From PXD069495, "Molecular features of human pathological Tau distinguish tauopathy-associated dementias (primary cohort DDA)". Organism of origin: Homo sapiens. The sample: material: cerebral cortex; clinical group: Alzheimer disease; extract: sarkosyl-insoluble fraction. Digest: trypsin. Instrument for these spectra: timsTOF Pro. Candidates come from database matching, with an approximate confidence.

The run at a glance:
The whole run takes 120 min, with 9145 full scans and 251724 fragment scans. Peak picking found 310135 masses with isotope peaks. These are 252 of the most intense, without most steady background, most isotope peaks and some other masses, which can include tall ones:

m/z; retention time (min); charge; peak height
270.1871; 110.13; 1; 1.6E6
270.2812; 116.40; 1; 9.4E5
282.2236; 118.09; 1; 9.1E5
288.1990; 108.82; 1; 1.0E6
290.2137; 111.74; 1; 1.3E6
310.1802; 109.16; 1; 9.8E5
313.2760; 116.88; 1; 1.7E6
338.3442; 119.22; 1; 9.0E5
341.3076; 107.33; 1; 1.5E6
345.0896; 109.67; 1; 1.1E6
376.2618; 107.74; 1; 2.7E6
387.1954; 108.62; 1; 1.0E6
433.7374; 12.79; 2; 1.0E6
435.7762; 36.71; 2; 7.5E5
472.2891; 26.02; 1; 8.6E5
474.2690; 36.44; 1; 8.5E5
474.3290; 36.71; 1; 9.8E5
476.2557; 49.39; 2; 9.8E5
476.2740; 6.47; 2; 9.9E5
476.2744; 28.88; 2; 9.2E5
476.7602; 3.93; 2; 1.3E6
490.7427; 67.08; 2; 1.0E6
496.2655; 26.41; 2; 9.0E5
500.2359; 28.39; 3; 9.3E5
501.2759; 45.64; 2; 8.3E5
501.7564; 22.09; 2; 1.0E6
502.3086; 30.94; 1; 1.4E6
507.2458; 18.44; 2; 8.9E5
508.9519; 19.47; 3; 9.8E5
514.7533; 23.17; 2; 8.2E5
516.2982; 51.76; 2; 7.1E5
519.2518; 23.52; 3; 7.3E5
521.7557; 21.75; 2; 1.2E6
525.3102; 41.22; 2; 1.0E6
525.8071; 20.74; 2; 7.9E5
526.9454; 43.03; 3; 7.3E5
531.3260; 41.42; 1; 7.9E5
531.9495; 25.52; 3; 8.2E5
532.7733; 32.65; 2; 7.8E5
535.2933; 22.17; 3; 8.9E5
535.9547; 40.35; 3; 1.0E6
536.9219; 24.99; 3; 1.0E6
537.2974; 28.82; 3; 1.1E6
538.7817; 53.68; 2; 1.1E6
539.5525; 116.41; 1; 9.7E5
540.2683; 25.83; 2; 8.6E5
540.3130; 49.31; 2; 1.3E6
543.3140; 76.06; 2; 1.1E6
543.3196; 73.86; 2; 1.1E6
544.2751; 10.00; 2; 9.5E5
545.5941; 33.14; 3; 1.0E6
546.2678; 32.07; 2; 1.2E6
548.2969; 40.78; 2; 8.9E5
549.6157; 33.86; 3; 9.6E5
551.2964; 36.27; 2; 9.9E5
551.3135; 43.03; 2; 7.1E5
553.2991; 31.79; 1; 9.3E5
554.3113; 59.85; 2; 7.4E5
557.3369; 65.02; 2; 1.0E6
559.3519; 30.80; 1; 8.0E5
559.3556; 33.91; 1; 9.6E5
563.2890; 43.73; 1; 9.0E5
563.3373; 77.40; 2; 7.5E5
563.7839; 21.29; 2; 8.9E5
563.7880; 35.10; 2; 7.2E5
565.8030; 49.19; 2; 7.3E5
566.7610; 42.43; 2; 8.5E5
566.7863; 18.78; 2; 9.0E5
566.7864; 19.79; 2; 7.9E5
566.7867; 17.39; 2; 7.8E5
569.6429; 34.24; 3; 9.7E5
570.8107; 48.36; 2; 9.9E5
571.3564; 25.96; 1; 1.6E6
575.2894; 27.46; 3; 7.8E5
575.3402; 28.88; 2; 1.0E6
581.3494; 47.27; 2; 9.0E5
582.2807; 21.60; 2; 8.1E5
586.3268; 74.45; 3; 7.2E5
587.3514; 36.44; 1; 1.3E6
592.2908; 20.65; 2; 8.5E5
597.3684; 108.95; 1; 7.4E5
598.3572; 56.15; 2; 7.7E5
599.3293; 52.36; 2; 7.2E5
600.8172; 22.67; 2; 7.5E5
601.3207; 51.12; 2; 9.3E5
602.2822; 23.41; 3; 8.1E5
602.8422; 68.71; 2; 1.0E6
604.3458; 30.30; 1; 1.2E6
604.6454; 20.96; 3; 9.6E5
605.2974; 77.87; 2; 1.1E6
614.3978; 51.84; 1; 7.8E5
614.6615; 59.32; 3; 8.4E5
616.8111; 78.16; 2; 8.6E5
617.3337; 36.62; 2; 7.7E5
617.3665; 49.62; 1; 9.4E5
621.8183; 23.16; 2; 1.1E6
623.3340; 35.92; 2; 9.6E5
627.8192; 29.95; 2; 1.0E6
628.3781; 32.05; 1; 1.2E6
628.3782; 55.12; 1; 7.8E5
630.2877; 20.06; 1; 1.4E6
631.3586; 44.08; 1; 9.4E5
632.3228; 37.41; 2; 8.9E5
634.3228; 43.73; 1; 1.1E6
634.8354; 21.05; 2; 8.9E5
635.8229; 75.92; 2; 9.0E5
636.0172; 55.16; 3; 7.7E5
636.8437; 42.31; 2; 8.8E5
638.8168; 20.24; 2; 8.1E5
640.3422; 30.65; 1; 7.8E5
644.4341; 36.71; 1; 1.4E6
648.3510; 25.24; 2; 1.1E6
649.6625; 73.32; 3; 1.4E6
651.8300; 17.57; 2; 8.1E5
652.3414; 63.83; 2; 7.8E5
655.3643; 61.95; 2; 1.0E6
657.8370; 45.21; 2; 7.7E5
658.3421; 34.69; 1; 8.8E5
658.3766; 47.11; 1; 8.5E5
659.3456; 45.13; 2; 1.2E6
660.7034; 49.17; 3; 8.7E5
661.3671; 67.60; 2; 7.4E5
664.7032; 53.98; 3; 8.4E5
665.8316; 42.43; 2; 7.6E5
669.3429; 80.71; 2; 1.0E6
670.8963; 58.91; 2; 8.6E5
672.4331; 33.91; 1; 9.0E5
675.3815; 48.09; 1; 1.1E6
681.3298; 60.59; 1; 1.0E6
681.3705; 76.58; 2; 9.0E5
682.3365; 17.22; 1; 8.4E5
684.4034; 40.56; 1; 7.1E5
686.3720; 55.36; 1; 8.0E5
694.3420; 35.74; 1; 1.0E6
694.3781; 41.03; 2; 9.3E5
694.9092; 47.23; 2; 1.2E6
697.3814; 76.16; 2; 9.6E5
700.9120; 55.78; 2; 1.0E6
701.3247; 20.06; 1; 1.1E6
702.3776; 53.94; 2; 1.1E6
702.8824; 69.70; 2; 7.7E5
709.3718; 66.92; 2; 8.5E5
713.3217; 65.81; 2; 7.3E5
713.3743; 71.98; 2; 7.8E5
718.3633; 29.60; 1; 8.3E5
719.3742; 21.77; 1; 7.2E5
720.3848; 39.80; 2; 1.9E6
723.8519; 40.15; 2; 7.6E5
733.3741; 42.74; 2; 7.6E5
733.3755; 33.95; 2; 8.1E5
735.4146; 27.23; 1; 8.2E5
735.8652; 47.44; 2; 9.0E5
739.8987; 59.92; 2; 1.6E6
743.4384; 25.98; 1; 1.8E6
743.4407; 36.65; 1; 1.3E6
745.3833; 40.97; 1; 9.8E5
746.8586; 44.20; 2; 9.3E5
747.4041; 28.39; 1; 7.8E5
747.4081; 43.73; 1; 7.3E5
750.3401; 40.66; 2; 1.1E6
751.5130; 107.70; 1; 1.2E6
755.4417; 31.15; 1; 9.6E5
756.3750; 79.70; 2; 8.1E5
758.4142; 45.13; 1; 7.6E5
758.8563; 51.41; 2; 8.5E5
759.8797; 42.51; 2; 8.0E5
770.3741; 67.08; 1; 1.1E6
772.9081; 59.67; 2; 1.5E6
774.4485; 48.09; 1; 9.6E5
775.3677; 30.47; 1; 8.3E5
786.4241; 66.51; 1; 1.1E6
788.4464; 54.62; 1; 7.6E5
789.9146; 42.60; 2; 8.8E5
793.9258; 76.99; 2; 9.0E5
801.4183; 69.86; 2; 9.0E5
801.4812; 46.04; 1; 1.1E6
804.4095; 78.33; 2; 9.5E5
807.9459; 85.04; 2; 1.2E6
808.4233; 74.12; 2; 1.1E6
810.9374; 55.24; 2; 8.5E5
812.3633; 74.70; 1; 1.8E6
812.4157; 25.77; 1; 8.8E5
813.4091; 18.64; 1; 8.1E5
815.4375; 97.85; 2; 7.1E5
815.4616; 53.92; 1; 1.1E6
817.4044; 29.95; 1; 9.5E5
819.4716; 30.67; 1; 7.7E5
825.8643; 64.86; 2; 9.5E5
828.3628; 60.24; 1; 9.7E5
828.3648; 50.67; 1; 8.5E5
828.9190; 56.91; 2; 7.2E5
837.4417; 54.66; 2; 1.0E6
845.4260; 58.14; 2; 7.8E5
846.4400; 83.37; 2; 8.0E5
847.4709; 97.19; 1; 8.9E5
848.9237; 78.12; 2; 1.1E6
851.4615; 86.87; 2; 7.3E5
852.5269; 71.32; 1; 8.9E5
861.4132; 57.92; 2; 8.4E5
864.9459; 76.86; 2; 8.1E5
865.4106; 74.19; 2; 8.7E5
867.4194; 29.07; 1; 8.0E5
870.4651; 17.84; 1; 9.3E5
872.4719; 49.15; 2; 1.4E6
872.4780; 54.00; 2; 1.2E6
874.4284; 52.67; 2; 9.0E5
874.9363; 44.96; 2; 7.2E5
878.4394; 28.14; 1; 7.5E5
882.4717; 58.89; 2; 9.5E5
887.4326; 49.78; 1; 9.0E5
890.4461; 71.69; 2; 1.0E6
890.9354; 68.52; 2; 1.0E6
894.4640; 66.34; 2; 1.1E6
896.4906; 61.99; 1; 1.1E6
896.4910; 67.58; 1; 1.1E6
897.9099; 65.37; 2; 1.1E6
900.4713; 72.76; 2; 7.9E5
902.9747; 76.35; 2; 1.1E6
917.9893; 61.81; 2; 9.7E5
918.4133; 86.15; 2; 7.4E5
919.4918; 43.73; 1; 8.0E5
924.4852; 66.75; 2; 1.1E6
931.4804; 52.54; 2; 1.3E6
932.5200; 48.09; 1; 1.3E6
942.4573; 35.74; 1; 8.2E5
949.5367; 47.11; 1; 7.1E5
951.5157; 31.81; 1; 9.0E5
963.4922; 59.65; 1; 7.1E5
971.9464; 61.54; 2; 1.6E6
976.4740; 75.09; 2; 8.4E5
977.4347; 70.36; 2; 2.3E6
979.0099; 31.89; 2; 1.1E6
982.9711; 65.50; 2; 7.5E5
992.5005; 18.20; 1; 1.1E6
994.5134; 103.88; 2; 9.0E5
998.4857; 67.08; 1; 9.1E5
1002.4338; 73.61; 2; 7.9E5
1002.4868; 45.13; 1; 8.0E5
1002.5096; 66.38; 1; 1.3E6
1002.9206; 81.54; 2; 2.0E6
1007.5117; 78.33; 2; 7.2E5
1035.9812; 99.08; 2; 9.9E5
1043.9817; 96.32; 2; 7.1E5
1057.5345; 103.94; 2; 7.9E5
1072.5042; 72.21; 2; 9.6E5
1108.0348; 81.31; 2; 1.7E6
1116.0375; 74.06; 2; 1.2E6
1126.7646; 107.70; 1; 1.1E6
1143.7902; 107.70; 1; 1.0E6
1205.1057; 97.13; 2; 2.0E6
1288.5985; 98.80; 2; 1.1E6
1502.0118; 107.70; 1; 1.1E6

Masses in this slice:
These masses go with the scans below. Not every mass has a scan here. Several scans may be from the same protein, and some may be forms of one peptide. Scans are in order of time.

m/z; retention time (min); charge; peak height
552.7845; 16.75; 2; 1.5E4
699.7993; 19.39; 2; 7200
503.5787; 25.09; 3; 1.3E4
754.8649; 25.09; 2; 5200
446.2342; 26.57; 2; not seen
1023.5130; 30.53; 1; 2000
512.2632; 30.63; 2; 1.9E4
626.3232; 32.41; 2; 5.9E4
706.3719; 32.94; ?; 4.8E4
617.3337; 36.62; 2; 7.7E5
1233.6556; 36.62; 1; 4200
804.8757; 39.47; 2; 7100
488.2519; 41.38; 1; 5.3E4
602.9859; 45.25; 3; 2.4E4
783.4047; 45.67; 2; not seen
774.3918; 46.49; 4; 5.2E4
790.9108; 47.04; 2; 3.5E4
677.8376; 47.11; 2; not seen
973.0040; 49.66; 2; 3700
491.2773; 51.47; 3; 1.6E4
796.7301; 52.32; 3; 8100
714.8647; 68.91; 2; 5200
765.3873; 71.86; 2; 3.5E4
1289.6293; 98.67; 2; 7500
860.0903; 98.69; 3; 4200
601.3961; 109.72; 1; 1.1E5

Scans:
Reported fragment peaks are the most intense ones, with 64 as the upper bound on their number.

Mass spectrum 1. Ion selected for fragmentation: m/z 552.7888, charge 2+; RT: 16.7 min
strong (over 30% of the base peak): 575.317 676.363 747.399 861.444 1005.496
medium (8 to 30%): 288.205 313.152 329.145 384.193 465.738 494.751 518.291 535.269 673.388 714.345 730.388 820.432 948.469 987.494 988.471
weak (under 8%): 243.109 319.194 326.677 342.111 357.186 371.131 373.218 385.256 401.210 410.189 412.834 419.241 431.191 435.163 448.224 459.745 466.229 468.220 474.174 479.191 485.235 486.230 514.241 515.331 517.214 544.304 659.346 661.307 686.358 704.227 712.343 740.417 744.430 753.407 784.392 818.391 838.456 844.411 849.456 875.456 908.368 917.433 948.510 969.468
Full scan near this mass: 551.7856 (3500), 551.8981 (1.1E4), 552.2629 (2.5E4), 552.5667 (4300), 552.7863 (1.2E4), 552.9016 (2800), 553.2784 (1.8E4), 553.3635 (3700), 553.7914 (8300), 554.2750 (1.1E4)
Explained peaks: 288.21 = y2+; 518.29 = y4+; 575.32 = y5+; 676.36 = y6+; 747.40 = y7+; 861.44 = y8+; 948.47 = y9+; 1005.50 = y10+; 659.35 = y6-NH3+; 844.41 = y8-NH3+; 465.74 = y9-H2O++; 466.23 = y9-NH3++; 987.49 = y10-H2O+; 988.47 = y10-NH3+
Candidate peptides:
#1 VGSNATGTELR (99%)

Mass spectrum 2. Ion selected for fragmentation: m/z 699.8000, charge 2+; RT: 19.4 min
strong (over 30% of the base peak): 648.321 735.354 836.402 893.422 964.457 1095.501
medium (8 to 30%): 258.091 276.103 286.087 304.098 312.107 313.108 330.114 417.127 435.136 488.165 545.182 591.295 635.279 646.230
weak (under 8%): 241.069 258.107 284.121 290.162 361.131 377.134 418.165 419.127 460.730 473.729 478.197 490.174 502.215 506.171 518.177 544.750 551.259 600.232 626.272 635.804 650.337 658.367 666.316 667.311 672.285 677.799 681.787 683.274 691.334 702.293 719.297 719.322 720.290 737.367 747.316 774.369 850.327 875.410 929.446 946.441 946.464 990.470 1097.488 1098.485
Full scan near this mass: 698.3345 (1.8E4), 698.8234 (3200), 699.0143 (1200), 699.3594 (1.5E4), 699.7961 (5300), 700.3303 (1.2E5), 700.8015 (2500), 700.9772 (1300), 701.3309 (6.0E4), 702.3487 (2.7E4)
Explained peaks: 591.30 = y5+; 648.32 = y6+; 735.35 = y7+; 836.40 = y8+; 893.42 = y9+; 964.46 = y10+; 1095.50 = y11+; 635.28 = y12++; 304.10 = b2+; 435.14 = b3+; 506.17 = b4+; 875.41 = y9-H2O+; 946.44 = y10-H2O+; 473.73 = y10-H2O++; 626.27 = y12-H2O++; 286.09 = b2-H2O+; 417.13 = b3-H2O+; 488.17 = b4-H2O+; 545.18 = b5-H2O+; 646.23 = b6-H2O+; 276.10 = a2+; 377.13 = C(pam)MA internal
Candidate peptides:
#1 EC(pam)MAGTSGSEEVK (99%)

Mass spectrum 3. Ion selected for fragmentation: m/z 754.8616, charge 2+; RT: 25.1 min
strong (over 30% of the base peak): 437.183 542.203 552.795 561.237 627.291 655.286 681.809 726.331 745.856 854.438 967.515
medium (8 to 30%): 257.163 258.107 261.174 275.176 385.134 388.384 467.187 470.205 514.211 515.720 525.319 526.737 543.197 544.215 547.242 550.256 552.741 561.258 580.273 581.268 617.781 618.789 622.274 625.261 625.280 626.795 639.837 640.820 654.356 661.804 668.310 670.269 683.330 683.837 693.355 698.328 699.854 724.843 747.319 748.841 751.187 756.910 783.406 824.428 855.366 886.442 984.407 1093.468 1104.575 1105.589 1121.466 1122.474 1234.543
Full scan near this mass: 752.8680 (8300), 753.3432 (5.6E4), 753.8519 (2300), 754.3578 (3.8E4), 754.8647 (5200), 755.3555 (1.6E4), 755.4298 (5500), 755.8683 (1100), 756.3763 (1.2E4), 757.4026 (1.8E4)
Explained peaks: 525.32 = y4+; 654.36 = y5+; 783.41 = y6+; 854.44 = y7+; 967.52 = y8+; 1104.58 = y9+; 552.80 = y9++; 683.33 = y11++; 542.20 = b4+; 655.29 = b5+; 726.33 = b6+; 855.37 = b7+; 984.41 = b8+; 1121.47 = b9+; 561.24 = b9++; 1234.54 = b10+; 617.78 = b10++; 681.81 = b11++; 514.21 = a4+; 627.29 = a5+; 698.33 = a6+; 1093.47 = a9+; 745.86 = prec-H2O++; 467.19 = AEEH internal; 683.84 = y11++ iso1
Candidate peptides:
#1 (ac)-TSC(pam)HIAEEHIQK (99%)

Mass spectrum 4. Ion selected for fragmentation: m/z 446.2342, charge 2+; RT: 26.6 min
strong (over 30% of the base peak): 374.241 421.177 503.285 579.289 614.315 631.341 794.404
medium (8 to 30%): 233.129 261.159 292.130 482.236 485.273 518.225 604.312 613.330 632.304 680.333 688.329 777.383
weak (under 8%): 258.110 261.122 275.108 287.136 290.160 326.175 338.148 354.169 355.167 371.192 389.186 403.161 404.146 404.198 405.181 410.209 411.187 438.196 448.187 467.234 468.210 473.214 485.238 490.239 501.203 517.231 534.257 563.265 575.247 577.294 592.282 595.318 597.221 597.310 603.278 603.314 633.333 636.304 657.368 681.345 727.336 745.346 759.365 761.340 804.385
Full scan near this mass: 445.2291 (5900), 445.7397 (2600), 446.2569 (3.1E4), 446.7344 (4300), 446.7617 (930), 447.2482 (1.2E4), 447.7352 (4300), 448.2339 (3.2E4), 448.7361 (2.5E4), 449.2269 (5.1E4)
Explained peaks: 261.16 = y3+; 374.24 = y4+; 503.29 = y5+; 631.34 = y6+; 794.40 = y7+; 261.12 = b2+; 389.19 = b3+; 518.23 = b4+; 688.33 = b6+; 745.35 = b7+; 485.27 = y5-H2O+; 613.33 = y6-H2O+; 614.32 = y6-NH3+; 777.38 = y7-NH3+; 501.20 = b4-NH3+; 727.34 = b7-H2O+; 233.13 = a2+; 258.11 = QE internal; 292.13 = YQ internal; 371.19 = QEL internal; 534.26 = YQEL internal
Candidate peptides:
#1 PYQELGGK (99%)

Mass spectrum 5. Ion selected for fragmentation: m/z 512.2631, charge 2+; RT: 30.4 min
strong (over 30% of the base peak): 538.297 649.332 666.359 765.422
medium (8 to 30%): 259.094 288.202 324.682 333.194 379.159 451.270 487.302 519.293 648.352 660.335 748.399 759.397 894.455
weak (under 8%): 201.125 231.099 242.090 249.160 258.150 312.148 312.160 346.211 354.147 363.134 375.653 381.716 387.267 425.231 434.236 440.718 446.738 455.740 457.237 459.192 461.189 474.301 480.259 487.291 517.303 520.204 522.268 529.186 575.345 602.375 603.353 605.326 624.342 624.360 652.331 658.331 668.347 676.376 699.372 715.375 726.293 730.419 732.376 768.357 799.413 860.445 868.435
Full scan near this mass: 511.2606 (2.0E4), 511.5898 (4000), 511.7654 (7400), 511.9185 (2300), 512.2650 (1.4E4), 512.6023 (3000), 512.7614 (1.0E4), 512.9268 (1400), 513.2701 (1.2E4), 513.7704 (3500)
Explained peaks: 288.20 = y2+; 451.27 = y3+; 538.30 = y4+; 666.36 = y5+; 765.42 = y6+; 894.46 = y7+; 259.09 = b2+; 434.24 = y3-NH3+; 648.35 = y5-H2O+; 649.33 = y5-NH3+; 324.68 = y5-H2O++; 748.40 = y6-NH3+; 231.10 = a2+; 379.16 = QSY internal
Candidate peptides:
#1 EEVQSYIR (99%)

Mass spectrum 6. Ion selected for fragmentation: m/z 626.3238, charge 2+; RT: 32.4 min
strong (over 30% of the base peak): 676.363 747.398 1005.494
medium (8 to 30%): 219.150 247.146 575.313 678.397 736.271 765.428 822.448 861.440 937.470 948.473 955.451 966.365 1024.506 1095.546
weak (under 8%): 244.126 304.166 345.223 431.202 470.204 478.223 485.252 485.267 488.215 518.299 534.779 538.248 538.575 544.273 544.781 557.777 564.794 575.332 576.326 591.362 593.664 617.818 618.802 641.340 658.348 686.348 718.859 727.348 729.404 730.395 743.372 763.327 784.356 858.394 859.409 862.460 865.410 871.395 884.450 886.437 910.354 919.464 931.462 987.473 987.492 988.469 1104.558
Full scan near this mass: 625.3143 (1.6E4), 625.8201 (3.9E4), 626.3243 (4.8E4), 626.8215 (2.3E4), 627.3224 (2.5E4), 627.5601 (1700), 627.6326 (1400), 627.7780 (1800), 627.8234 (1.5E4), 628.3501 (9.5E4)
Relative to scan 1, this peptide measures about 147.07 Da heavier. Shared peaks include scan 1's y4+, y5+, y6+, y7+, y8+, y9+ and y10+.
Explained peaks: 518.30 = y4+; 575.31 = y5+; 676.36 = y6+; 747.40 = y7+; 861.44 = y8+; 948.47 = y9+; 1005.49 = y10+; 1104.56 = y11+; 247.15 = b2+; 304.17 = b3+; 658.35 = y6-H2O+; 987.49 = y10-H2O+; 988.47 = y10-NH3+; 544.27 = y11-NH3++; 488.22 = b5-NH3+; 219.15 = a2+
Candidate peptides:
#1 FVGSNATGTELR (99%)

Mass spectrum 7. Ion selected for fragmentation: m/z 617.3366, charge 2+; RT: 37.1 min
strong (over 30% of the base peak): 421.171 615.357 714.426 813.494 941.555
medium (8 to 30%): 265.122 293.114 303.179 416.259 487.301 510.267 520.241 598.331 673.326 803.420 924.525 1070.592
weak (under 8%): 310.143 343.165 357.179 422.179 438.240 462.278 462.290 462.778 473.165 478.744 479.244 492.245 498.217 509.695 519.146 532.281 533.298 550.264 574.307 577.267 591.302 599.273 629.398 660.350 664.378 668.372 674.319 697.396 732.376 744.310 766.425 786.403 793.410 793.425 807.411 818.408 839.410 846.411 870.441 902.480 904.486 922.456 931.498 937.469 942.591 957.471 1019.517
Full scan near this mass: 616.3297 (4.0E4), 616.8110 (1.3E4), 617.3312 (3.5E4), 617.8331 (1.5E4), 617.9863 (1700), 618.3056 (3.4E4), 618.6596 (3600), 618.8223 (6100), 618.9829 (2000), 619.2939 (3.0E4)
Explained peaks: 303.18 = y2+; 416.26 = y3+; 487.30 = y4+; 615.36 = y5+; 714.43 = y6+; 813.49 = y7+; 941.56 = y8+; 1070.59 = y9+; 293.11 = b2+; 421.17 = b3+; 520.24 = b4+; 818.41 = b7+; 931.50 = b8+; 598.33 = y5-NH3+; 697.40 = y6-NH3+; 924.53 = y8-NH3+; 265.12 = a2+; 492.25 = a4+; 357.18 = EQV internal
Candidate peptides:
#1 YEQVVQAIQR (99%)

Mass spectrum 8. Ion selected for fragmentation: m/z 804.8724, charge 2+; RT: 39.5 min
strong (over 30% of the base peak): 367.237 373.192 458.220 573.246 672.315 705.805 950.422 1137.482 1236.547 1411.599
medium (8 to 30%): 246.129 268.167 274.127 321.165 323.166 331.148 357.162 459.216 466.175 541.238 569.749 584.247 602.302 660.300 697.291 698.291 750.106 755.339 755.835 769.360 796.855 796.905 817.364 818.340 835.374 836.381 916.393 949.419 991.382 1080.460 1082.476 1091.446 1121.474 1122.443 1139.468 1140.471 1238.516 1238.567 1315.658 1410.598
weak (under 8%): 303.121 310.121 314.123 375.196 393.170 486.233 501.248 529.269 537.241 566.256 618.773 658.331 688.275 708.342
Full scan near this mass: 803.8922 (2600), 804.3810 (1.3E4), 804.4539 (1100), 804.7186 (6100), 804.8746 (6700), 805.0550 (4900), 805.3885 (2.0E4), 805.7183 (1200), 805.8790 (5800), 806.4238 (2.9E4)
Explained peaks: 321.17 = y2+; 458.22 = y3+; 573.25 = y4+; 672.32 = y5+; 835.37 = y6+; 949.42 = y7+; 1080.46 = y8+; 1137.48 = y9+; 1236.55 = y10+; 618.77 = y10++; 1410.60 = y11+; 705.81 = y11++; 755.34 = y12++; 373.19 = b3+; 817.36 = y6-H2O+; 818.34 = y6-NH3+; 697.29 = y11-NH3++; 466.18 = GMNY internal; 755.84 = y12++ iso1; 1411.60 = y11+ iso1
Candidate peptides:
#1 VVC(pam)VGMNYVDHC(pam)K (99%)

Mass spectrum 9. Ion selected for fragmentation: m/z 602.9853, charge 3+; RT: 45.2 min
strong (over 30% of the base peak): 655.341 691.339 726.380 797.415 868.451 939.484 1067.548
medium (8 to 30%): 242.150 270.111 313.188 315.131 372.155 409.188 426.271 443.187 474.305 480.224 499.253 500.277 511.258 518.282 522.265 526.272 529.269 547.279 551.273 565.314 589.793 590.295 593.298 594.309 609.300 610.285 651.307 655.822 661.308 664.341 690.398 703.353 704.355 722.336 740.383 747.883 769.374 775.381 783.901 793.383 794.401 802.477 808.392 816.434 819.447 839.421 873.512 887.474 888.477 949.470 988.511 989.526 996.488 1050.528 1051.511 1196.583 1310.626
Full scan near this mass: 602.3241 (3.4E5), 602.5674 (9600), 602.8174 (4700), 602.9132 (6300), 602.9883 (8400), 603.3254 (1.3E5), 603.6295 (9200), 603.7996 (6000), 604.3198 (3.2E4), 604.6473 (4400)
Explained peaks: 518.28 = y4+; 655.34 = y5+; 726.38 = y6+; 797.42 = y7+; 1067.55 = y10+; 1196.58 = y11+; 1310.63 = y12+; 655.82 = y12++; 691.34 = y13++; 747.88 = y14++; 242.15 = b2+; 313.19 = b3+; 426.27 = b4+; 868.45 = b8+; 939.48 = b9+; 500.28 = y4-H2O+; 1050.53 = y10-NH3+; 589.79 = y11-H2O++; 315.13 = ANE internal; 443.19 = ANEQ internal; 590.30 = y11-H2O++ iso1
Candidate peptides:
#1 LQALANEQAAAAHELEK (99%)

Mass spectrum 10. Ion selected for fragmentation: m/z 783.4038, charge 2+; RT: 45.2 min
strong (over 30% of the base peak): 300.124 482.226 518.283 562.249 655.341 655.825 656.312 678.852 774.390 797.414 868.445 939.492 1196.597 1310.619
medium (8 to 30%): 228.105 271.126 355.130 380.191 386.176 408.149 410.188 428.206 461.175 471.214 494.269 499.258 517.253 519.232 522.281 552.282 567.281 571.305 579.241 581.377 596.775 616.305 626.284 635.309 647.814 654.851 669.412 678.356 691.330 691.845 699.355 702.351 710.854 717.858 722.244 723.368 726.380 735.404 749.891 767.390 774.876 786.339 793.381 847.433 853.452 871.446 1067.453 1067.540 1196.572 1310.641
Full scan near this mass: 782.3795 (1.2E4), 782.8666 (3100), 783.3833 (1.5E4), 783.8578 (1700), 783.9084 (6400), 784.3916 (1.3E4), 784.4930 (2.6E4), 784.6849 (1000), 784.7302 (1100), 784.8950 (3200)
Compared with scan 9, this peptide measures about 241.14 Da lighter. Shared peaks include that scan's y5+, y6+, y7+, y10+, y11+, y12+, y12++ and y13++.
Explained peaks: 518.28 = y4+; 655.34 = y5+; 726.38 = y6+; 797.41 = y7+; 868.45 = y8+; 939.49 = y9+; 1067.54 = y10+; 1196.60 = y11+; 1310.64 = y12+; 655.83 = y12++; 691.33 = y13++; 499.26 = b5+; 482.23 = b5-NH3+; 774.39 = prec-H2O++; 774.88 = prec-NH3++; 380.19 = HEL internal
Candidate peptides:
#1 ALANEQAAAAHELEK (99%)

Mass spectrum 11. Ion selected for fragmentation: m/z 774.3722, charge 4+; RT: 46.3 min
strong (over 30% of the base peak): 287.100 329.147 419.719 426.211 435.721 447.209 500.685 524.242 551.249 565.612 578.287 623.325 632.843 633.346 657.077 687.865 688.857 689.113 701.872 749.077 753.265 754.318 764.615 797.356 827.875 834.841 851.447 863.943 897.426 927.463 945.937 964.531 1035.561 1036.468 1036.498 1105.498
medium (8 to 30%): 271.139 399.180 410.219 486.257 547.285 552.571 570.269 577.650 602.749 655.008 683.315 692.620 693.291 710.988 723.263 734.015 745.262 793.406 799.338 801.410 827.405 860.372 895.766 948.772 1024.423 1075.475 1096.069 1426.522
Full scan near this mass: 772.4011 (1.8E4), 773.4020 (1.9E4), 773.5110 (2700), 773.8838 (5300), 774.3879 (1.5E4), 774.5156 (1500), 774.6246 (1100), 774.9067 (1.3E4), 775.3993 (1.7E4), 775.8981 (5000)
Explained peaks: 851.45 = y7+; 964.53 = y8+; 1035.56 = y9+; 632.84 = y11++; 863.94 = y15++; 524.24 = b5+; 623.33 = b6+; 797.36 = b7+; 399.18 = b7++; 687.87 = y12-H2O++; 287.10 = DGN internal
Candidate peptides:
#1 ADSHLVC(pam)VQNDDGNYQTQAISIHNQPR (90%)

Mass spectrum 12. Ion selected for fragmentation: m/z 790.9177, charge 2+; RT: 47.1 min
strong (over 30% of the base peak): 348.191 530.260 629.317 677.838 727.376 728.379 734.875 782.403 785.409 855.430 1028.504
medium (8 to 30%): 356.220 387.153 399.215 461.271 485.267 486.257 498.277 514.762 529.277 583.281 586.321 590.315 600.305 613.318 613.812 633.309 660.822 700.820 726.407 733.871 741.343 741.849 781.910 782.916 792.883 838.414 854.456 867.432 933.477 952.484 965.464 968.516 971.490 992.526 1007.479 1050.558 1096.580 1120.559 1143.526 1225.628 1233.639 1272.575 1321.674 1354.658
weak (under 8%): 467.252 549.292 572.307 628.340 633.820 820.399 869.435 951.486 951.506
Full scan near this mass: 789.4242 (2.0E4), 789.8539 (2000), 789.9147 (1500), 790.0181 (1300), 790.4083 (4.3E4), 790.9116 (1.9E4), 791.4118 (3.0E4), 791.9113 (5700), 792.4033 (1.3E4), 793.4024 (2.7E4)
Explained peaks: 348.19 = y3+; 461.27 = y4+; 590.32 = y5+; 727.38 = y6+; 855.43 = y7+; 968.52 = y8+; 1096.58 = y9+; 1225.63 = y10+; 1354.66 = y11+; 677.84 = y11++; 356.22 = b3+; 485.27 = b4+; 613.32 = b5+; 726.41 = b6+; 854.46 = b7+; 1120.56 = b9+; 1233.64 = b10+; 572.31 = y5-H2O+; 838.41 = y7-NH3+; 951.49 = y8-NH3+; 467.25 = b4-H2O+; 781.91 = prec-H2O++; 782.40 = prec-NH3++; 387.15 = EEQ internal
Candidate peptides:
#1 LLEEQLQHEISNK (99%)

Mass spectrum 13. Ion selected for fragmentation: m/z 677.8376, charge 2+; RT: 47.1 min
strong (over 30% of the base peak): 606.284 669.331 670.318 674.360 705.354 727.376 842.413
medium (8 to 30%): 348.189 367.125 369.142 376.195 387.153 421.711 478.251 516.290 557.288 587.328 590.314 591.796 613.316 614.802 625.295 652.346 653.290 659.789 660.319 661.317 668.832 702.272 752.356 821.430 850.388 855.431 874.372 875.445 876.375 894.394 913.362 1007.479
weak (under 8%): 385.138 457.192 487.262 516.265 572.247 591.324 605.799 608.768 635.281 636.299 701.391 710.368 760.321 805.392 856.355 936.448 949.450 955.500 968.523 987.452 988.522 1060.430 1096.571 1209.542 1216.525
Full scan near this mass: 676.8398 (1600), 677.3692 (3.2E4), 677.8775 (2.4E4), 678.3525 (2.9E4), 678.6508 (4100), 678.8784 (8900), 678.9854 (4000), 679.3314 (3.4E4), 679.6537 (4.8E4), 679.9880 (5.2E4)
Against scan 12, the neutral mass is about 226.16 Da lighter. The peaks in common include that scan's y3+, y5+, y6+, y7+, y8+ and y9+. Shifted by that mass: that scan's b5+ to 387.15 (b3+ here), b9+ to 894.39 (b7+ here), b10+ to 1007.48 (b8+ here).
Explained peaks: 348.19 = y3+; 590.31 = y5+; 727.38 = y6+; 855.43 = y7+; 968.52 = y8+; 1096.57 = y9+; 613.32 = y10++; 387.15 = b3+; 894.39 = b7+; 1007.48 = b8+; 369.14 = b3-H2O+; 876.38 = b7-H2O+; 668.83 = prec-H2O++; 669.33 = prec-NH3++
Candidate peptides:
#1 EEQLQHEISNK (99%)

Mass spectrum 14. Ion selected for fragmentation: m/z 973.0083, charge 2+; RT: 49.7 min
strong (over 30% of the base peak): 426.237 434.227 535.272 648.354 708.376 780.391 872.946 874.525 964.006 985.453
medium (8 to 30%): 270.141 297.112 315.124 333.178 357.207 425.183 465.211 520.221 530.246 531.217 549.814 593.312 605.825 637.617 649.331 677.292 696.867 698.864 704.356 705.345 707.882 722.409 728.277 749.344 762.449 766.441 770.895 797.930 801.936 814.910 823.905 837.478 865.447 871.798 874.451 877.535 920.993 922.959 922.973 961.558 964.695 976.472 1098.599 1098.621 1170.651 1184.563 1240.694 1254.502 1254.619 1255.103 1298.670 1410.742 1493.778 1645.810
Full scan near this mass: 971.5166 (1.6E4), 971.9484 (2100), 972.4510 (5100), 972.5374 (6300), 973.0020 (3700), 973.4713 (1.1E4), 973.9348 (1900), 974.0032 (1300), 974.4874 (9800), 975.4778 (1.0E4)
Explained peaks: 333.18 = y3+; 434.23 = y4+; 535.27 = y5+; 648.35 = y6+; 874.53 = y8+; 961.56 = y9+; 1098.62 = y10+; 549.81 = y10++; 1240.69 = y12+; 707.88 = y13++; 1645.81 = y16+; 872.95 = y17++; 1184.56 = b12+; 649.33 = b13++; 1410.74 = b14+; 698.86 = y13-H2O++; 770.90 = y15-H2O++; 814.91 = y16-NH3++; 426.24 = b5-H2O+; 696.87 = b14-H2O++; 1493.78 = b15-H2O+; 797.93 = b16-H2O++; 964.01 = prec-H2O++
Candidate peptides:
#1 TVVSGSC(pam)AAHSLLITTEGK (99%)

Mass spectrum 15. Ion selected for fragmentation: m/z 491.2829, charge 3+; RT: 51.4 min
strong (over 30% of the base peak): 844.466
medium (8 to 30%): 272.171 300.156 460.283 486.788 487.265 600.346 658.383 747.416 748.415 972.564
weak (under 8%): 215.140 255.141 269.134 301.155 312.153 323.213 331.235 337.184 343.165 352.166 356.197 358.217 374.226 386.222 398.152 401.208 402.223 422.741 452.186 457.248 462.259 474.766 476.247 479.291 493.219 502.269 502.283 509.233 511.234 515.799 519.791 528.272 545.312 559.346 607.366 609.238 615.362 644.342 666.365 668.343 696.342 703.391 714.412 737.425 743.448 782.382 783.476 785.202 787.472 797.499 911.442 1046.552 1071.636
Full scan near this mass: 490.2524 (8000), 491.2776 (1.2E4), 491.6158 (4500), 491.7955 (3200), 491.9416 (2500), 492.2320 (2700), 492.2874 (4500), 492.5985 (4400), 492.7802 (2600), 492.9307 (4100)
Explained peaks: 272.17 = y2+; 386.22 = y3+; 487.27 = y4+; 600.35 = y5+; 747.42 = y6+; 844.47 = y7+; 422.74 = y7++; 972.56 = y8+; 486.79 = y8++; 1071.64 = y9+; 401.21 = b4+; 255.14 = y2-NH3+; 215.14 = IT internal; 300.16 = GLE internal
Candidate peptides:
#1 TGLEVKPFITNPR (99%)

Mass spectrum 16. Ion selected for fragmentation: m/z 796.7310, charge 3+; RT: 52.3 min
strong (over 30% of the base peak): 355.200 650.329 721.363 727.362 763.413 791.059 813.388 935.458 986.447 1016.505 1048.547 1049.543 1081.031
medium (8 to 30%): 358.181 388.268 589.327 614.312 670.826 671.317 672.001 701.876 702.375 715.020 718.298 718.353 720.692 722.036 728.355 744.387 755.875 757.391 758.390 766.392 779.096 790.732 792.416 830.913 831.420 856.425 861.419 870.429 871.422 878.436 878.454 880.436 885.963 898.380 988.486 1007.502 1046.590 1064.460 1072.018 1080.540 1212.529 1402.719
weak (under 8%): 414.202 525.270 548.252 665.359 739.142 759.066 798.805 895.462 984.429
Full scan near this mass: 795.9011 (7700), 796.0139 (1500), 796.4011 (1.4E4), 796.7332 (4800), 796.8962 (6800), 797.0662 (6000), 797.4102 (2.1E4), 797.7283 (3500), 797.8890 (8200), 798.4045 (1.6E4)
Explained peaks: 650.33 = y5+; 763.41 = y6+; 878.44 = y7+; 935.46 = y8+; 1048.55 = y9+; 1402.72 = y12+; 701.88 = y12++; 766.39 = y13++; 830.91 = y14++; 1016.51 = y18++; 1080.54 = y19++; 720.69 = y19+++; 758.39 = y20+++; 414.20 = b4+; 728.36 = b7+; 986.45 = b9+; 1212.53 = b11+; 670.83 = b12++; 727.36 = b13++; 755.88 = b14++; 813.39 = b15++; 861.42 = y7-NH3+; 757.39 = y13-H2O++; 885.96 = y15-H2O++; 1007.50 = y18-H2O++; 1072.02 = y19-NH3++; 718.35 = b13-H2O++; 790.73 = prec-H2O+++; 791.06 = prec-NH3+++; 355.20 = PEK internal; 831.42 = y14++ iso1; 1049.54 = y9+ iso1
Candidate peptides:
#1 DLQGGEKEEPEKLGDIC(pam)TSLR (99%)

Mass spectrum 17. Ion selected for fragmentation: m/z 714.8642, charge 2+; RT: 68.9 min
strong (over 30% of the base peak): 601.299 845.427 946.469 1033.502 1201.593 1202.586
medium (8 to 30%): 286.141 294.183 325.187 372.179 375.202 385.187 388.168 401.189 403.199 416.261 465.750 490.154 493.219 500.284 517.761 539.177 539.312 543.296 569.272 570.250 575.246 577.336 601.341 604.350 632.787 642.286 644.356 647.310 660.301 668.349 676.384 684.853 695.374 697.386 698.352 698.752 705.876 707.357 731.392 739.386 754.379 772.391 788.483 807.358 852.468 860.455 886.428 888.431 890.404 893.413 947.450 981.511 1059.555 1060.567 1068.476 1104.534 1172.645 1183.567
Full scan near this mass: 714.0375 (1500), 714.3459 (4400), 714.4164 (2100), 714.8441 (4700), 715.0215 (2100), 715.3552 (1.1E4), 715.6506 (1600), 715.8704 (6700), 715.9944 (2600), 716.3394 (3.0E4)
Explained peaks: 294.18 = y2+; 772.39 = y6+; 886.43 = y7+; 1033.50 = y8+; 1104.53 = y9+; 1201.59 = y10+; 601.30 = y10++; 325.19 = b3+; 543.30 = b5+; 754.38 = y6-H2O+; 1183.57 = y10-H2O+; 660.30 = PAFNET internal; 1202.59 = y10+ iso1
Candidate peptides:
#1 LNPAFNETFTFK (99%)

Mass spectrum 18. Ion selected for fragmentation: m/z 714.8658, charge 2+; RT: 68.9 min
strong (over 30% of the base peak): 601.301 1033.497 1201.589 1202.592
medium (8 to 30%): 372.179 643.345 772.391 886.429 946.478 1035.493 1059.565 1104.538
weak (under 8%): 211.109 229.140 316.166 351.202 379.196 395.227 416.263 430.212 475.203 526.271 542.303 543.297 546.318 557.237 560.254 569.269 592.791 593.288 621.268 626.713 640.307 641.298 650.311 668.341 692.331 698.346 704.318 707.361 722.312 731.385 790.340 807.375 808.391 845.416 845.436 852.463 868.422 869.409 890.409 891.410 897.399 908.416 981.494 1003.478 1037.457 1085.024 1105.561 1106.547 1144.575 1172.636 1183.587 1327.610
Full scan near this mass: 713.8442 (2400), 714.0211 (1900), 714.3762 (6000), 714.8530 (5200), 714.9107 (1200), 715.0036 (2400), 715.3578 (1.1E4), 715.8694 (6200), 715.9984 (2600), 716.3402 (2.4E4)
Same precursor as scan 17 and at about the same time. The peaks in common include that scan's b5+, y6+, y7+, y8+, y9+, y10+ and y10++.
Explained peaks: 395.23 = y3+; 542.30 = y4+; 643.35 = y5+; 772.39 = y6+; 886.43 = y7+; 1033.50 = y8+; 1104.54 = y9+; 1201.59 = y10+; 601.30 = y10++; 543.30 = b5+; 868.42 = y7-H2O+; 1183.59 = y10-H2O+; 592.79 = y10-NH3++; 211.11 = b2-NH3+; 379.20 = b4-NH3+; 526.27 = b5-NH3+; 640.31 = b6-NH3+; 869.41 = b8-H2O+; 316.17 = PAF internal; 430.21 = NPAF internal; 593.29 = y10-NH3++ iso1; 1202.59 = y10+ iso1
Candidate peptides:
#1 LNPAFNETFTFK (99%)

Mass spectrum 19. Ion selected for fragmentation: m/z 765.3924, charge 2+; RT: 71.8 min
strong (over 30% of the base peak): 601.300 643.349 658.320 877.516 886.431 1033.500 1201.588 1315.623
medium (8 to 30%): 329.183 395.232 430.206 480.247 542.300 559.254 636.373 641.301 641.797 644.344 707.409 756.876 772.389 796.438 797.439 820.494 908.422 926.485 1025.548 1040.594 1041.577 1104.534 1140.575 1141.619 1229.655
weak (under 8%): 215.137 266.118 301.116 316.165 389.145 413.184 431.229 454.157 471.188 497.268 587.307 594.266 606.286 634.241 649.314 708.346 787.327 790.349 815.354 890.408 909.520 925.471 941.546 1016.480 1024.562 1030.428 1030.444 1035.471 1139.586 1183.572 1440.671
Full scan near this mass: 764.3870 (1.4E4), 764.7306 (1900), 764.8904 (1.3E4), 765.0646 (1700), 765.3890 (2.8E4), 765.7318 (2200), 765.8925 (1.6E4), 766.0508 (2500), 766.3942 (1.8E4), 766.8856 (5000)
Against scan 18, this peptide measures about 101.05 Da heavier. Recurring here: that scan's y4+, y5+, y6+, y7+, y8+, y9+, y10+ and y10++. Shifted by that mass: that scan's b5+ to 644.34 (b6+ here).
Explained peaks: 395.23 = y3+; 542.30 = y4+; 643.35 = y5+; 772.39 = y6+; 886.43 = y7+; 1033.50 = y8+; 1104.53 = y9+; 1201.59 = y10+; 601.30 = y10++; 1315.62 = y11+; 658.32 = y11++; 215.14 = b2+; 329.18 = b3+; 497.27 = b5+; 644.34 = b6+; 1016.48 = y8-NH3+; 1183.57 = y10-H2O+; 649.31 = y11-H2O++; 480.25 = b5-NH3+; 756.88 = prec-NH3++; 316.17 = PAF internal; 430.21 = NPAF internal; 559.25 = PAFNE internal
Candidate peptides:
#1 TLNPAFNETFTFK (99%)

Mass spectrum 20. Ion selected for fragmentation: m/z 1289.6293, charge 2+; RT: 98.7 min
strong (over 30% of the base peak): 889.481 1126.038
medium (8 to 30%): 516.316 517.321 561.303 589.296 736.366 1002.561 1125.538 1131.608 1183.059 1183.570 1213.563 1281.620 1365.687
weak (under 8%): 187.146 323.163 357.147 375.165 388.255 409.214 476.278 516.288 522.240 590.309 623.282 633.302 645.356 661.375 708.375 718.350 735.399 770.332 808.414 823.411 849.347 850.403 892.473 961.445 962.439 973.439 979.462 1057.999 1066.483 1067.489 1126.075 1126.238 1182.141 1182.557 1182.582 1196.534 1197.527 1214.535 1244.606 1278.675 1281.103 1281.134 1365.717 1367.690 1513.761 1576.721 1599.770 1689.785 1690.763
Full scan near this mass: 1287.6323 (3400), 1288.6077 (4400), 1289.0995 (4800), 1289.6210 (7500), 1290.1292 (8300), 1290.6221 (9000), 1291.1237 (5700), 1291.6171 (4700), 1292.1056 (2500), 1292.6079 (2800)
Explained peaks: 388.26 = y3+; 516.32 = y4+; 645.36 = y5+; 889.48 = y7+; 1002.56 = y8+; 1131.61 = y9+; 1278.68 = y10+; 1365.72 = y11+; 1125.54 = y18++; 1182.56 = y19++; 589.30 = b5+; 736.37 = b6+; 850.40 = b7+; 979.46 = b8+; 1066.48 = b9+; 1213.56 = b10+; 1576.72 = b13+; 1689.79 = b14+; 409.21 = b4-NH3+; 718.35 = b6-H2O+; 961.45 = b8-H2O+; 962.44 = b8-NH3+; 1196.53 = b10-NH3+; 187.15 = a2+; 561.30 = a5+; 708.38 = a6+; 1281.10 = prec-NH3++; 375.17 = NPY internal; 1067.49 = b9+ iso1; 1183.06 = y19++ iso1; 1183.57 = y19++ iso2; 1197.53 = b10-NH3+ iso1
Candidate peptides:
#1 TLNPYFNESFSFEIPFEQIQK (99%)

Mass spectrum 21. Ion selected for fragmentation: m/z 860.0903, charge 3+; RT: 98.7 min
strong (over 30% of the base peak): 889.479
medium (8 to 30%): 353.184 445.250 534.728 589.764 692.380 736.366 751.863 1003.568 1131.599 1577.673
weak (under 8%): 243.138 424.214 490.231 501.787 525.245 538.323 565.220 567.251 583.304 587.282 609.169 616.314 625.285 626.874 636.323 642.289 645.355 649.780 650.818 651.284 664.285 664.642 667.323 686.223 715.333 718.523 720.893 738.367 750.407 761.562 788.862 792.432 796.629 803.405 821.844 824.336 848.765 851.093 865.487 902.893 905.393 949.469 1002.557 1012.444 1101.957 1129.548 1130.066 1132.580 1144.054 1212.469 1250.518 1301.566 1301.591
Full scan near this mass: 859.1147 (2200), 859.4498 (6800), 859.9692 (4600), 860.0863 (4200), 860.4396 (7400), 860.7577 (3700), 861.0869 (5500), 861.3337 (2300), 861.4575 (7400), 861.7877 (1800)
Same neutral mass as scan 20, in a different charge state and at about the same time. Shared peaks include that scan's b6+, y5+, y7+, y8+ and y9+.
Explained peaks: 645.36 = y5+; 792.43 = y6+; 889.48 = y7+; 445.25 = y7++; 1002.56 = y8+; 501.79 = y8++; 1131.60 = y9+; 736.37 = b6+
Candidate peptides:
#1 TLNPYFNESFSFEIPFEQIQK (90%)

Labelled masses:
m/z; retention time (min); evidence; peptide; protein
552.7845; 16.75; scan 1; VGSNATGTELR; SYT2
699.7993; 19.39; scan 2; EC(pam)MAGTSGSEEVK; KTN1
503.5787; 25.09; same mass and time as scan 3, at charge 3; (ac)-TSC(pam)HIAEEHIQK; ASPA
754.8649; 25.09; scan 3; (ac)-TSC(pam)HIAEEHIQK; ASPA
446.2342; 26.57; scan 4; PYQELGGK; SYT2
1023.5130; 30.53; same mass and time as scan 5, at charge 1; EEVQSYIR; KTN1
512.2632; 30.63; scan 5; EEVQSYIR; KTN1
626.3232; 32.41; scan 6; FVGSNATGTELR; SYT2
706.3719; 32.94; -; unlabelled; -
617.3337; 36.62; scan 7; YEQVVQAIQR; PELO
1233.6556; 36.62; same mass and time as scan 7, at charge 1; YEQVVQAIQR; PELO
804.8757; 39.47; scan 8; VVC(pam)VGMNYVDHC(pam)K; FAHD2A (or a close relative)
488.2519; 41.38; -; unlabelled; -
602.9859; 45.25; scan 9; LQALANEQAAAAHELEK; KTN1
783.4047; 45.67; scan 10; ALANEQAAAAHELEK; KTN1
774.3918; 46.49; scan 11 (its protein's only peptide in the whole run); ADSHLVC(pam)VQNDDGNYQTQAISIHNQPR; ZFYVE9 (rests on one peptide)
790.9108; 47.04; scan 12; LLEEQLQHEISNK; KTN1
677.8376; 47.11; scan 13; EEQLQHEISNK; KTN1
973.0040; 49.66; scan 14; TVVSGSC(pam)AAHSLLITTEGK; RCC2
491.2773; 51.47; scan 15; TGLEVKPFITNPR; ASPA
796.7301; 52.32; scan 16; DLQGGEKEEPEKLGDIC(pam)TSLR; SYT2
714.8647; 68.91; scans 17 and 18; LNPAFNETFTFK; SYT2
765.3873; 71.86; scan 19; TLNPAFNETFTFK; SYT2
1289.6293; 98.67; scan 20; TLNPYFNESFSFEIPFEQIQK; SYT2
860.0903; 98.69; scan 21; TLNPYFNESFSFEIPFEQIQK; SYT2
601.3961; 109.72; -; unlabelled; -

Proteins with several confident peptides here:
- Scans 1, 4, 6, 16, 17, 18, 19, 20 and 21: 7 peptides of Synaptotagmin-2 (SYT2, Q8N9I0). These scans cover residues 199-211, 213-220, 259-279, 332-352 and 375-386 of its 419 residues.
- Scans 2, 5, 9, 10, 12 and 13: 6 peptides of Kinectin (KTN1, Q86UP2). These scans cover residues 498-505, 654-670, 684-696 and 1104-1116 of its 1357 residues.
- Scans 3 and 15: 2 peptides of Aspartoacylase (ASPA, P45381). These scans cover residues 2-13 and 44-56 of its 313 residues.